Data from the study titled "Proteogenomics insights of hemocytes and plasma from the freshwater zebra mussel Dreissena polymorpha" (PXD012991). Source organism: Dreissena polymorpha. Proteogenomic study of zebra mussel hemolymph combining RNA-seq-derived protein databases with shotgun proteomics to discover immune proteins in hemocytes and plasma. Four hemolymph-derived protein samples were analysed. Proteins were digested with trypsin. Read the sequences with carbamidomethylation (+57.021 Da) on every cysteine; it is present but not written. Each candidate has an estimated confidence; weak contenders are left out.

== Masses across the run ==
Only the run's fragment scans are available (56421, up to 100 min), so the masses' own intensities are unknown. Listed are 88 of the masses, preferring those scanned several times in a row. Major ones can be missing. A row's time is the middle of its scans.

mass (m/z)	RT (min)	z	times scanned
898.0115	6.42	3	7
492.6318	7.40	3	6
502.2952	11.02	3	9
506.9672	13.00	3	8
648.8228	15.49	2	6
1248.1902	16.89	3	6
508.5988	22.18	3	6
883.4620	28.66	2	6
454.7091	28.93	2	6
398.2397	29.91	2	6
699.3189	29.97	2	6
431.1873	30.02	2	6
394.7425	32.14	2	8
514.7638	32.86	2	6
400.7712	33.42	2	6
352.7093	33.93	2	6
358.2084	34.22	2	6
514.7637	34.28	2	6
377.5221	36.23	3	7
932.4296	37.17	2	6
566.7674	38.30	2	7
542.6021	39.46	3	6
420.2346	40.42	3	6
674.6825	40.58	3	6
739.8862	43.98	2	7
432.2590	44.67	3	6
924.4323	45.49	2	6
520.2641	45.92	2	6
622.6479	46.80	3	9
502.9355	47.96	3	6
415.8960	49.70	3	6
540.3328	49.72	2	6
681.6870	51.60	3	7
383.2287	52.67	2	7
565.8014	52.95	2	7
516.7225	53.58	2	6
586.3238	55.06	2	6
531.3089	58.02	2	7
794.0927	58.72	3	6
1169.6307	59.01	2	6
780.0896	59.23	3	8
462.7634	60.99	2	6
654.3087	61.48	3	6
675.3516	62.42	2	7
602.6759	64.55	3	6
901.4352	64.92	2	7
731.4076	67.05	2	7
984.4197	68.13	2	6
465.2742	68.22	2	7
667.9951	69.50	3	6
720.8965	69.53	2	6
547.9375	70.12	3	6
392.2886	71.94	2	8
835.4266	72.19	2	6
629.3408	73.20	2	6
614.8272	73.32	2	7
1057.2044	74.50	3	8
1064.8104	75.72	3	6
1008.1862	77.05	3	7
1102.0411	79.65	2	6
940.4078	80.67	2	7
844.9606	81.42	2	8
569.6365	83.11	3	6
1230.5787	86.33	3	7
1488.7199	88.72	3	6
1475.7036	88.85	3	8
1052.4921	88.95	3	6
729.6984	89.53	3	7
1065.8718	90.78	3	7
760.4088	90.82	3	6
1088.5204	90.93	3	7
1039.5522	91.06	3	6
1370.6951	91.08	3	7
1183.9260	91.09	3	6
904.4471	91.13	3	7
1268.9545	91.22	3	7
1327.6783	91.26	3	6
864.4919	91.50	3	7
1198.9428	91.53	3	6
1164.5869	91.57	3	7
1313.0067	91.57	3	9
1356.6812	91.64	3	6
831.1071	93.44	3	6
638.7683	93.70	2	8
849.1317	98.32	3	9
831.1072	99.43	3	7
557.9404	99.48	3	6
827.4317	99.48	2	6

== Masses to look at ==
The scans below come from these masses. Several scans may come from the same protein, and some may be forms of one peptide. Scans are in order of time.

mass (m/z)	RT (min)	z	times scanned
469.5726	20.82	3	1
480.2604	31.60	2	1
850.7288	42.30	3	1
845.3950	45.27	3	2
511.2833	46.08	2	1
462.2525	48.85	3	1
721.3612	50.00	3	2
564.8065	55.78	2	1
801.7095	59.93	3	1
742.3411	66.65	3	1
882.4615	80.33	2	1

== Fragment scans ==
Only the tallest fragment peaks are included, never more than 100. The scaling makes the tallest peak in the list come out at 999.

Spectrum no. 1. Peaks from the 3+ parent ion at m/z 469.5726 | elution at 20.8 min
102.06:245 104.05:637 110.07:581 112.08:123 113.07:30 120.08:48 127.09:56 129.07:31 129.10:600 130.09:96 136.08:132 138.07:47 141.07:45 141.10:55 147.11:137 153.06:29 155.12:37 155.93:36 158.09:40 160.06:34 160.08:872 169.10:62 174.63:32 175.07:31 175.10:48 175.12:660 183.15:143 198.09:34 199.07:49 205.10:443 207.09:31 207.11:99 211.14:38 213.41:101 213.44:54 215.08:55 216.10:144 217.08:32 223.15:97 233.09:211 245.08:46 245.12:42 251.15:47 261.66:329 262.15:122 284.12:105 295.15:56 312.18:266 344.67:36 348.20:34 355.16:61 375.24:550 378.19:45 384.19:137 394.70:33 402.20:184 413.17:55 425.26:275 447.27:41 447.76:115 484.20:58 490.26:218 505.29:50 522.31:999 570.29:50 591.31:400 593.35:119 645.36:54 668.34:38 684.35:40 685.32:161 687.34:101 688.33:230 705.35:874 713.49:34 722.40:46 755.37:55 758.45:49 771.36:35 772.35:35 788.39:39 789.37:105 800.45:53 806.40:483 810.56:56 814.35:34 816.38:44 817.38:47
ID: DSKAPADEAPIHR, probability 0.99
Ion assignments: y1 at 175.12, y2 at 312.18, y3 at 425.26, y4 at 522.31, y4++ at 261.66, y5 at 593.35, y6 at 722.40, b4 at 402.20, b6 at 570.29, b7 at 685.32, b8 at 814.35, y1-NH3 at 158.09, y2-NH3 at 295.15, y4-NH3 at 505.29, b4-H2O at 384.19, a2 at 175.07, int PAD at 284.12, int PIH at 348.20, int APAD at 355.16, int PADE at 413.17, int PADEA at 484.20, Imm-E at 102.06, Imm-H at 110.07

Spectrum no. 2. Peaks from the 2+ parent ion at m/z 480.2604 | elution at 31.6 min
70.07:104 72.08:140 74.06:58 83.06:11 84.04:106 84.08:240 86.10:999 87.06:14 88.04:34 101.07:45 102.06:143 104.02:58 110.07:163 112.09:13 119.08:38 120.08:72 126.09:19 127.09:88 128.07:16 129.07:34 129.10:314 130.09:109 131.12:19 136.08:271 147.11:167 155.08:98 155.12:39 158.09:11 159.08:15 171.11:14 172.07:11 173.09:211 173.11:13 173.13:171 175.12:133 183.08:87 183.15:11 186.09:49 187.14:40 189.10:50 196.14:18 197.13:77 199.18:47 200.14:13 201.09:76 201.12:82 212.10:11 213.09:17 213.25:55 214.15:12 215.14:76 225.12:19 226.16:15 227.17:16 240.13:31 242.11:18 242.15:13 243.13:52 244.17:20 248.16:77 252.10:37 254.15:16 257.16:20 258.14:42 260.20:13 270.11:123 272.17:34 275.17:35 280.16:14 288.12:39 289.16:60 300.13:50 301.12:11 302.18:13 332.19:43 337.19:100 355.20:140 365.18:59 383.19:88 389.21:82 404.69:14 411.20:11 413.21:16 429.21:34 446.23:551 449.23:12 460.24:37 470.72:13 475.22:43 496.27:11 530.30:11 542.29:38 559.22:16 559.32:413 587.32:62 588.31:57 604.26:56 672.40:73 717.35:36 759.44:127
ID: EASLLGGGQK, probability 0.99
Ion assignments: y1 at 147.11, y2 at 275.17, y3 at 332.19, y4 at 389.21, y5 at 446.23, y6 at 559.32, y6++ at 280.16, y7 at 672.40, y8 at 759.44, b2 at 201.09, b3 at 288.12, y1-H2O at 129.10, y1-NH3 at 130.09, y2-H2O at 257.16, y2-NH3 at 258.14, y5-NH3 at 429.21, y6-NH3 at 542.29, b2-H2O at 183.08, b3-H2O at 270.11, b4-H2O at 383.19, b5-H2O at 496.27, a1 at 102.06, a2 at 173.09, int GQ-CO at 158.09, int AS at 159.08, int LG at 171.11, int GGG at 172.07, int SL-CO at 173.13, int GQ at 186.09, int LL-CO at 199.18, int SL at 201.12, int LL at 227.17, int GGGQ at 300.13, Imm-E-H2O at 84.04, Imm-K-NH3 at 84.08, Imm-L/I at 86.10, Imm-Q at 101.07

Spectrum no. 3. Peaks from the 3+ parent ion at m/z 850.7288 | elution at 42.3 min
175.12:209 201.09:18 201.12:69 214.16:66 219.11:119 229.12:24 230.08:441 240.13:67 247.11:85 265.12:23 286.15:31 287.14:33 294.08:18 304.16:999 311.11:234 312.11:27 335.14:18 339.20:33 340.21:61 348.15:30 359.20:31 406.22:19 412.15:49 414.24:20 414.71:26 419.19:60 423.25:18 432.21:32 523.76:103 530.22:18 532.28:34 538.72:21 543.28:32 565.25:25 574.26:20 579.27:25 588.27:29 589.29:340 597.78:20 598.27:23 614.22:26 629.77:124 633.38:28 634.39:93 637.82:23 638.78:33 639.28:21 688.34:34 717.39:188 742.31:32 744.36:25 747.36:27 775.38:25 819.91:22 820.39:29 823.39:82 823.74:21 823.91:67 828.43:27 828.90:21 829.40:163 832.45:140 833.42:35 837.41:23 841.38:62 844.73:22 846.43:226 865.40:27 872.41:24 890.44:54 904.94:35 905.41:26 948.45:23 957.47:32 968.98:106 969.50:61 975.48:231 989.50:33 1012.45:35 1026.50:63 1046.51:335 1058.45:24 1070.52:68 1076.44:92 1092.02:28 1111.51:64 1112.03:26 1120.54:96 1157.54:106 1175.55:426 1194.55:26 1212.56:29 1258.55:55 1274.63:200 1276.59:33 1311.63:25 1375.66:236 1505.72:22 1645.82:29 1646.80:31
ID: YM(ox)TSDKYGNVTVEAEEKGLDER, probability 0.75
Ion assignments: y1 at 175.12, y2 at 304.16, y3 at 419.19, y4 at 532.28, y5 at 589.29, y6 at 717.39, y6++ at 359.20, y7 at 846.43, y8 at 975.48, y9 at 1046.51, y9++ at 523.76, y10 at 1175.55, y11 at 1274.63, y11++ at 637.82, y12 at 1375.66, y12++ at 688.34, y15 at 1645.82, y15++ at 823.39, y16++ at 904.94, y17++ at 968.98, y18++ at 1026.50, y20++ at 1120.54, y20+++ at 747.36, b2 at 311.11, b3 at 412.15, b5 at 614.22, b6 at 742.31, b9 at 1076.44, b9++ at 538.72, b11++ at 638.78, y2-H2O at 286.15, y2-NH3 at 287.14, y7-H2O at 828.43, y7-NH3 at 829.40, y7-H2O++ at 414.71, y8-H2O at 957.47, y10-H2O at 1157.54, y10-H2O++ at 579.27, y20-NH3++ at 1112.03, b2-CH4SO at 247.11, b3-CH4SO at 348.15, b7-CH4SO at 841.38, b9-CH4SO at 1012.45, b9-NH3++ at 530.22, b10-CH4SO at 1111.51, b11-CH4SO at 1212.56, b11-H2O at 1258.55, b11-H2O++ at 629.77, p-H2O+++ at 844.73, int EA at 201.09, int VT at 201.12, int VE at 229.12, int YGN at 335.14, int NVTV at 414.24, int TSDK at 432.21

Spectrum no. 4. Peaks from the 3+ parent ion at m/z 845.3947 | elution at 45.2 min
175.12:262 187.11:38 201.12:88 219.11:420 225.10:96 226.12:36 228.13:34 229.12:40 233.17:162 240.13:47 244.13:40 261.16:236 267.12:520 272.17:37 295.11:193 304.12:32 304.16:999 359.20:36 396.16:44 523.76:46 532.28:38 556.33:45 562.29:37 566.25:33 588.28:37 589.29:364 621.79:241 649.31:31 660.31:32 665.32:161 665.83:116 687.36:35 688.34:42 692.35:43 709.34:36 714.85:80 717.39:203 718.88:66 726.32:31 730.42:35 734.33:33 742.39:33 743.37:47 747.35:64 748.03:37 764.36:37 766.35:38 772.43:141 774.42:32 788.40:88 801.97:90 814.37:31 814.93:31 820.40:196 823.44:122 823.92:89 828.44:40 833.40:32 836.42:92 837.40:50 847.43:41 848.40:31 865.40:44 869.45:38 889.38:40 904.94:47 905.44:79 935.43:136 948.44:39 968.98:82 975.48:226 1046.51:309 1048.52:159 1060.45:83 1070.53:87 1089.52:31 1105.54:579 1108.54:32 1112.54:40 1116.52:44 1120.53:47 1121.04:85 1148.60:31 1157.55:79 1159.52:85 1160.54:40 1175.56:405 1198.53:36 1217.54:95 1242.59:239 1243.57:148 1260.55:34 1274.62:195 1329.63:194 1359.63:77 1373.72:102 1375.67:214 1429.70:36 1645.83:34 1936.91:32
ID: YMTSDKYGNVTVEAEEKGLDER, probability 0.75
Ion assignments: y1 at 175.12, y2 at 304.16, y4 at 532.28, y5 at 589.29, y6 at 717.39, y6++ at 359.20, y8 at 975.48, y9 at 1046.51, y9++ at 523.76, y10 at 1175.56, y10++ at 588.28, y11 at 1274.62, y12 at 1375.67, y12++ at 688.34, y15 at 1645.83, y16++ at 904.94, y17++ at 968.98, y20++ at 1120.53, b2 at 295.11, b3 at 396.16, b6 at 726.32, b7 at 889.38, b9 at 1060.45, b10 at 1159.52, b11 at 1260.55, b12 at 1359.63, y10-H2O at 1157.55, a2 at 267.12, int VT at 201.12, int VE at 229.12, int DK at 244.13, int TSD at 304.12, y16++ iso1 at 905.44, y20++ iso1 at 1121.04

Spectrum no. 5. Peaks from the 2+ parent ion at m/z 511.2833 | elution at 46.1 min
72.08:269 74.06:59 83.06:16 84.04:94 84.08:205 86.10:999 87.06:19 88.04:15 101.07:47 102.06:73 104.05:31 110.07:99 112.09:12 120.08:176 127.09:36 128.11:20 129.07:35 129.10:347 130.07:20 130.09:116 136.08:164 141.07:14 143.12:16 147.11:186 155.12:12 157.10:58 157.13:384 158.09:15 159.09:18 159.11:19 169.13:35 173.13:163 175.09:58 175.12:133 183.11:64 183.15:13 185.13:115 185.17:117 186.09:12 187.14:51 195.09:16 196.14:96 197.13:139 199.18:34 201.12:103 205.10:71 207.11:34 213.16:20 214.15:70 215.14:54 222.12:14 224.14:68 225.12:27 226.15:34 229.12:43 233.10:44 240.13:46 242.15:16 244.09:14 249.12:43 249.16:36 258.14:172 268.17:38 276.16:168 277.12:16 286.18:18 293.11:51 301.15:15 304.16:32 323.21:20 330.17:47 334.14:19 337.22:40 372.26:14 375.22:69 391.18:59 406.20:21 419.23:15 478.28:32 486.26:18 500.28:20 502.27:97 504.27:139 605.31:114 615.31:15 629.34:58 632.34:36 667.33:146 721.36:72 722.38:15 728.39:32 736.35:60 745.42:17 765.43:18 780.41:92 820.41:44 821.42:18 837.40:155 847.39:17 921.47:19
ID: QLLYEVEK, probability 0.99
Ion assignments: y1 at 147.11, y2 at 276.16, y3 at 375.22, y4 at 504.27, y5 at 667.33, y6 at 780.41, b2 at 242.15, y1-H2O at 129.10, y1-NH3 at 130.09, y2-H2O at 258.14, y4-H2O at 486.26, b2-H2O at 224.14, b2-NH3 at 225.12, b3-H2O at 337.22, b4-H2O at 500.28, b5-H2O at 629.34, b6-H2O at 728.39, a1 at 101.07, a2 at 214.15, p-H2O++ at 502.27, int EV-CO at 201.12, int EV at 229.12, int YE at 293.11, int LYE at 406.20, Imm-V at 72.08, Imm-E-H2O at 84.04, Imm-K-NH3 at 84.08, Imm-L/I at 86.10, Imm-E at 102.06, Imm-Y at 136.08
Probably co-isolated: ALTMTLDEK [z=2] - b2 at 185.13, b3 at 286.18, y3 at 391.18, y5 at 605.31, y6 at 736.35, y7 at 837.40

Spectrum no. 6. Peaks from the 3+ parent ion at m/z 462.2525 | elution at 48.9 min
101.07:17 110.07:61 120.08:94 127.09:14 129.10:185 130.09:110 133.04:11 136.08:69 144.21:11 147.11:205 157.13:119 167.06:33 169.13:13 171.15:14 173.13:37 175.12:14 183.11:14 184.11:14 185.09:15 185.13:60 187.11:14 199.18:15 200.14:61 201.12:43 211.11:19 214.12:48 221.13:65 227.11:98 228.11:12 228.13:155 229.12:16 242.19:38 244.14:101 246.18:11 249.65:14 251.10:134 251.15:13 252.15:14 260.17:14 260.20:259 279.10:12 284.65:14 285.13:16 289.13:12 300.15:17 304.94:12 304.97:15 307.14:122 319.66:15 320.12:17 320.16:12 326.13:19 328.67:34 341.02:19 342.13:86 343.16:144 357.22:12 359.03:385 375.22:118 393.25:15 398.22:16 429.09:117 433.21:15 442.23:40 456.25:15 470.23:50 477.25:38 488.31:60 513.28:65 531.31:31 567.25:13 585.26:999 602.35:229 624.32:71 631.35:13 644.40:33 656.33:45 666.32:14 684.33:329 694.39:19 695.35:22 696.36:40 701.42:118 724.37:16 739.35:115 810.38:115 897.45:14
ID: SRPEDVVNLDLK, probability 0.99
Ion assignments: y1 at 147.11, y2 at 260.20, y3 at 375.22, y4 at 488.31, y5 at 602.35, y6 at 701.42, b2 at 244.14, b4 at 470.23, b5 at 585.26, b6 at 684.33, b8 at 897.45, y1-H2O at 129.10, y1-NH3 at 130.09, y2-H2O at 242.19, y3-H2O at 357.22, b2-NH3 at 227.11, b5-H2O at 567.25, b6-H2O at 666.32, a6 at 656.33, p-H2O+++ at 456.25, int NL-CO at 200.14, int LD-CO at 201.12, int VN at 214.12, int NL at 228.13, int LD at 229.12, int PED at 342.13, int NLD at 343.16, int VNLD at 442.23

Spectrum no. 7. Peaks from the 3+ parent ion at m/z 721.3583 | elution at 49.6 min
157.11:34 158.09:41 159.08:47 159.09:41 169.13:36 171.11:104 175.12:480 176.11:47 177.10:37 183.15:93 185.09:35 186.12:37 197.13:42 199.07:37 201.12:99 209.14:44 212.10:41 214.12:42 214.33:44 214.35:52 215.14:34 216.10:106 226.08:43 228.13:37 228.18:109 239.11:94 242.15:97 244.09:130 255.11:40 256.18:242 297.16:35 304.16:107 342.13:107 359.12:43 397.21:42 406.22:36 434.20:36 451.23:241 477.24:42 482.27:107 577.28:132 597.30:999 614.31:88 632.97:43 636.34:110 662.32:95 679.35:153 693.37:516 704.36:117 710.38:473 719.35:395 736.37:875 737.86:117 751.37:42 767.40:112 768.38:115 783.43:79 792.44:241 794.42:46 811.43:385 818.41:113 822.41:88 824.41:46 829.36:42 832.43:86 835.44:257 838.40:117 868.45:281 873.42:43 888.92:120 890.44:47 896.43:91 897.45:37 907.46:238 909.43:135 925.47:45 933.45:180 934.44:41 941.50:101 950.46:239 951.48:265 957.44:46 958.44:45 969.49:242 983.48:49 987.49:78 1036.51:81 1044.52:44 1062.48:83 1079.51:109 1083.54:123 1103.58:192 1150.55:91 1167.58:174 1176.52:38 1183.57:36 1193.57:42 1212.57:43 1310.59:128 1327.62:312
ID: RVPEDITGTNEDVGGK(carb)FER, probability 0.90
Ion assignments: y1 at 175.12, y2 at 304.16, y3 at 451.23, y5 at 679.35, y6 at 736.37, y7 at 835.44, y8 at 950.46, y9 at 1079.51, y10 at 1193.57, b2 at 256.18, b4 at 482.27, b5 at 597.30, b6 at 710.38, b7 at 811.43, b7++ at 406.22, b8 at 868.45, b9 at 969.49, b10 at 1083.54, b11 at 1212.57, b12 at 1327.62, y1-H2O at 157.11, y1-NH3 at 158.09, y3-NH3 at 434.20, y5-NH3 at 662.32, y6-NH3 at 719.35, y7-NH3 at 818.41, y8-NH3 at 933.45, y9-NH3 at 1062.48, y10-NH3 at 1176.52, b7-H2O++ at 397.21, b9-H2O at 951.48, b12-NH3 at 1310.59, a2 at 228.18, a7 at 783.43, int TG at 159.08, int VP-CO at 169.13, int VP at 197.13, int VGG at 214.12, int IT at 215.14, int TN at 216.10, int NE-H2O at 226.08, int NE at 244.09, int PED at 342.13, int NED at 359.12

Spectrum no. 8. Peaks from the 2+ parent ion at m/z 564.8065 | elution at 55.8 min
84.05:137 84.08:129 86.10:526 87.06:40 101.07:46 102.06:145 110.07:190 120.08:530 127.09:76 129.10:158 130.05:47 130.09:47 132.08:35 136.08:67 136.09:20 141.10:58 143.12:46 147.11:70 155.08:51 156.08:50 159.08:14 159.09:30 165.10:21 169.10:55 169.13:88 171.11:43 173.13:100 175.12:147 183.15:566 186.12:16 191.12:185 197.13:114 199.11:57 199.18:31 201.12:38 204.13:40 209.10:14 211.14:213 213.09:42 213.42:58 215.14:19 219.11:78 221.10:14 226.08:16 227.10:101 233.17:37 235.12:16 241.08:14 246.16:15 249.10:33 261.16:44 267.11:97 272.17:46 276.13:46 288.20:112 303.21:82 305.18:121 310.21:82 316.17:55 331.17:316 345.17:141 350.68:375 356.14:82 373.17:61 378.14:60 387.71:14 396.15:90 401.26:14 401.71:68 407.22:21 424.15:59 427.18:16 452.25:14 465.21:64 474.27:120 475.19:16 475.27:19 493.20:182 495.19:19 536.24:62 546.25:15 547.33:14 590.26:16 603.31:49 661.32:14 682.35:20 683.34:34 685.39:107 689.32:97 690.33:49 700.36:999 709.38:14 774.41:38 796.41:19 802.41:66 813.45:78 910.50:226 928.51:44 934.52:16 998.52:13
ID: FAPLPEGELR, probability 0.99
Ion assignments: y1 at 175.12, y2 at 288.20, y4 at 474.27, y5 at 603.31, y6 at 700.36, y6++ at 350.68, y7 at 813.45, y7++ at 407.22, y8 at 910.50, b2 at 219.11, b3 at 316.17, y6-H2O at 682.35, y6-NH3 at 683.34, y7-NH3 at 796.41, a2 at 191.12, Imm-E-H2O at 84.05, Imm-L/I at 86.10, Imm-E at 102.06, Imm-F at 120.08

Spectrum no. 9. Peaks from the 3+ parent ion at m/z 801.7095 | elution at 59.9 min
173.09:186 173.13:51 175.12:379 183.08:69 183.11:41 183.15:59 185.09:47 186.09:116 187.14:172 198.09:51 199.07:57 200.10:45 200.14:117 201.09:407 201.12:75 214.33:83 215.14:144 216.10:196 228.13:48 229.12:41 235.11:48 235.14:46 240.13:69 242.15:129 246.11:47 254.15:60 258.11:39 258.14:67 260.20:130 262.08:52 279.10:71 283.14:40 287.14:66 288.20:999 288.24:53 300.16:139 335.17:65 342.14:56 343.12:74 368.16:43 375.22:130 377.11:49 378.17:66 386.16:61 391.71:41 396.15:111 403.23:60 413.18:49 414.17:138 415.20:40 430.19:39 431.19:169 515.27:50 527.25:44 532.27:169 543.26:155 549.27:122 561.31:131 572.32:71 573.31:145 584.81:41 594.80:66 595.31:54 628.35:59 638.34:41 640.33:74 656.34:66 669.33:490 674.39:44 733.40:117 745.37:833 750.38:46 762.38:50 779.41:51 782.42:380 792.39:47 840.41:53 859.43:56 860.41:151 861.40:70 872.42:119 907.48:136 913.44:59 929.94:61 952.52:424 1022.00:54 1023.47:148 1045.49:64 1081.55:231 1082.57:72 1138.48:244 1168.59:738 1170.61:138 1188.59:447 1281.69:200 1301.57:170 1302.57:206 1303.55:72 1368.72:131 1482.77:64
ID: no peptide assigned
Some peaks fit a peptide that may have been co-isolated: SGTNALDNM(ox)NSISEGIIHEDLR [z=3] - y1 at 175.12, b3 at 246.11, y2 at 288.20, y3 at 403.23, b5 at 431.19, y4 at 532.27, y5 at 669.33, y6 at 782.42, y8 at 952.52, y10 at 1168.59, y11 at 1281.69

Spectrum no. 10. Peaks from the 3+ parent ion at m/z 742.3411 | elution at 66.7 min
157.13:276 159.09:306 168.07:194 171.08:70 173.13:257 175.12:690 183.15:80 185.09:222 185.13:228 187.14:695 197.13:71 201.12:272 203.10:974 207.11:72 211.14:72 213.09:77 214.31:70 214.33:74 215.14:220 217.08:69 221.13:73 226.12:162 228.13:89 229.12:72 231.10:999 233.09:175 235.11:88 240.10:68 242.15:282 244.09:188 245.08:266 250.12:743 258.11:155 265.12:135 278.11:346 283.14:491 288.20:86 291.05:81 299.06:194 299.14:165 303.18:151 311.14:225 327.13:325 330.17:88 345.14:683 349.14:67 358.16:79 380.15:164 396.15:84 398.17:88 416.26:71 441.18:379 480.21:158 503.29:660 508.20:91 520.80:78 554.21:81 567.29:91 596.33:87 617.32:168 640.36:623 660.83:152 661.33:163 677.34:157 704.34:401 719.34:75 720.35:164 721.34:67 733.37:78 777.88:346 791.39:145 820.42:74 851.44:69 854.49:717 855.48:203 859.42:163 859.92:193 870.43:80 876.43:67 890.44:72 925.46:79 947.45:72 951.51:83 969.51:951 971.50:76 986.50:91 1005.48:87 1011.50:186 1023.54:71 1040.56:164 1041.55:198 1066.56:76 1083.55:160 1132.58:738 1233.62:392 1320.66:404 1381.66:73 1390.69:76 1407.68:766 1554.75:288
ID: TENYYFSSTYDITHSLQR, probability 0.99
Ion assignments: y1 at 175.12, y2 at 303.18, y3 at 416.26, y4 at 503.29, y5 at 640.36, y7 at 854.49, y8 at 969.51, y9 at 1132.58, y10 at 1233.62, y10++ at 617.32, y11 at 1320.66, y11++ at 660.83, y12 at 1407.68, y12++ at 704.34, y13 at 1554.75, y13++ at 777.88, y14++ at 859.42, b2 at 231.10, b3 at 345.14, b4 at 508.20, y8-H2O at 951.51, y12-NH3 at 1390.69, b2-H2O at 213.09, b3-H2O at 327.13, a2 at 203.10, a4 at 480.21, int SL-CO at 173.13, int IT-CO at 187.14, int IT-H2O at 197.13, int SL at 201.12, int FS-CO at 207.11, int IT at 215.14, int DI at 229.12, int FS at 235.11, int LQ at 242.15, int EN at 244.09, int NY-CO at 250.12, int TY at 265.12, int NY at 278.11, int YF-CO at 283.14, int YF at 311.14, int DIT at 330.17, int TYD at 380.15, int YFS at 398.17, int NYY at 441.18, y11++ iso1 at 661.33, y14++ iso1 at 859.92

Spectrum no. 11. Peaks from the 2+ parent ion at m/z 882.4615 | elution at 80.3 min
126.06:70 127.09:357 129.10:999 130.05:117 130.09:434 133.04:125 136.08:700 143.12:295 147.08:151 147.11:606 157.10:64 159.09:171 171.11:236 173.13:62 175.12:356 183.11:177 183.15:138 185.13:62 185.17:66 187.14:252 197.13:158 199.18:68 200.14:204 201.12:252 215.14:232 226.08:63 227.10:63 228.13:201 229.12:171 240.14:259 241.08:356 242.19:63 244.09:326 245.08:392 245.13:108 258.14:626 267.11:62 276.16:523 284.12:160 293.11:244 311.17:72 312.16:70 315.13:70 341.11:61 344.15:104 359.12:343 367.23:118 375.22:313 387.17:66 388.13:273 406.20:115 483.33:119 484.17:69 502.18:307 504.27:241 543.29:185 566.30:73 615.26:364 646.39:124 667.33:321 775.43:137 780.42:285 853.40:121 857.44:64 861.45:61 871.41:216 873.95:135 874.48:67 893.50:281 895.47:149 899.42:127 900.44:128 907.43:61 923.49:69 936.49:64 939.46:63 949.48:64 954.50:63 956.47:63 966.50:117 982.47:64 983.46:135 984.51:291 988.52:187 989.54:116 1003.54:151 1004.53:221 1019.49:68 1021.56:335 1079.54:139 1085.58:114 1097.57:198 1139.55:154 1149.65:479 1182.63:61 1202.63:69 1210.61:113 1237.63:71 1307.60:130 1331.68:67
Compared with scan 5, this peptide measures about 742.36 Da heavier. Shared peaks include that scan's y1, y2, y3, y4, y5 and y6. Moved by the same mass: scan 5's b2 to 984.51 (b8 here).
ID: (ac)-TDENLKQLLYEVEK, probability 0.99
Ion assignments: y1 at 147.11, y2 at 276.16, y3 at 375.22, y4 at 504.27, y5 at 667.33, y6 at 780.42, y7 at 893.50, y8 at 1021.56, y9 at 1149.65, b3 at 388.13, b4 at 502.18, b5 at 615.26, b7 at 871.41, b8 at 984.51, b9 at 1097.57, y1-H2O at 129.10, y1-NH3 at 130.09, y2-H2O at 258.14, y8-H2O at 1003.54, y8-NH3 at 1004.53, b2-H2O at 241.08, b4-H2O at 484.17, b7-H2O at 853.40, b8-H2O at 966.50, p-NH3++ at 873.95, int NL-CO at 200.14, int EV-CO at 201.12, int EN-H2O at 226.08, int NL at 228.13, int EV at 229.12, int LK at 242.19, int EN at 244.09, int DE at 245.08, int YE at 293.11, int DEN-H2O at 341.11, int DEN at 359.12, int LYE at 406.20, Imm-Y at 136.08

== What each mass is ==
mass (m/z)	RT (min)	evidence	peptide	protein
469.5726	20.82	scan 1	DSKAPADEAPIHR	Small ribosomal subunit protein uS10 (A0A9D4CCB7)
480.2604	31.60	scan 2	EASLLGGGQK	Uncharacterized protein (A0A9D4FTZ2)
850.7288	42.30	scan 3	YM(ox)TSDKYGNVTVEAEEKGLDER (uncertain)	-
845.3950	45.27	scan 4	YMTSDKYGNVTVEAEEKGLDER (uncertain)	-
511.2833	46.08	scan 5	QLLYEVEK	Src kinase-associated phosphoprotein 2 (A0A9D3Y668)
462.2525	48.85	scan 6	SRPEDVVNLDLK	Calponin-homology (CH) domain-containing protein (A0A9D4HWR1)
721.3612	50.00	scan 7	RVPEDITGTNEDVGGK(carb)FER	Calponin-homology (CH) domain-containing protein (A0A9D4HWR1)
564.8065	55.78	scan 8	FAPLPEGELR	CAAX prenyl protease (A0A9D4CJW7)
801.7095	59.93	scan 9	unassigned	-
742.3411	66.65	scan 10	TENYYFSSTYDITHSLQR	Phosphatidylinositol-3-phosphatase SAC1 (A0A9D4DXT4)
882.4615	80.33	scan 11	(ac)-TDENLKQLLYEVEK	Src kinase-associated phosphoprotein 2 (A0A9D3Y668)

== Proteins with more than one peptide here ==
- Scans 5 and 11: 2 peptides of Src kinase-associated phosphoprotein 2 (DPMN_081584, A0A9D3Y668). These scans cover residues 2-15 of its 423 residues.
- Scans 6 and 7: 2 peptides of Calponin-homology (CH) domain-containing protein (DPMN_042204, A0A9D4HWR1). These scans cover residues 224-242 and 339-350 of its 369 residues.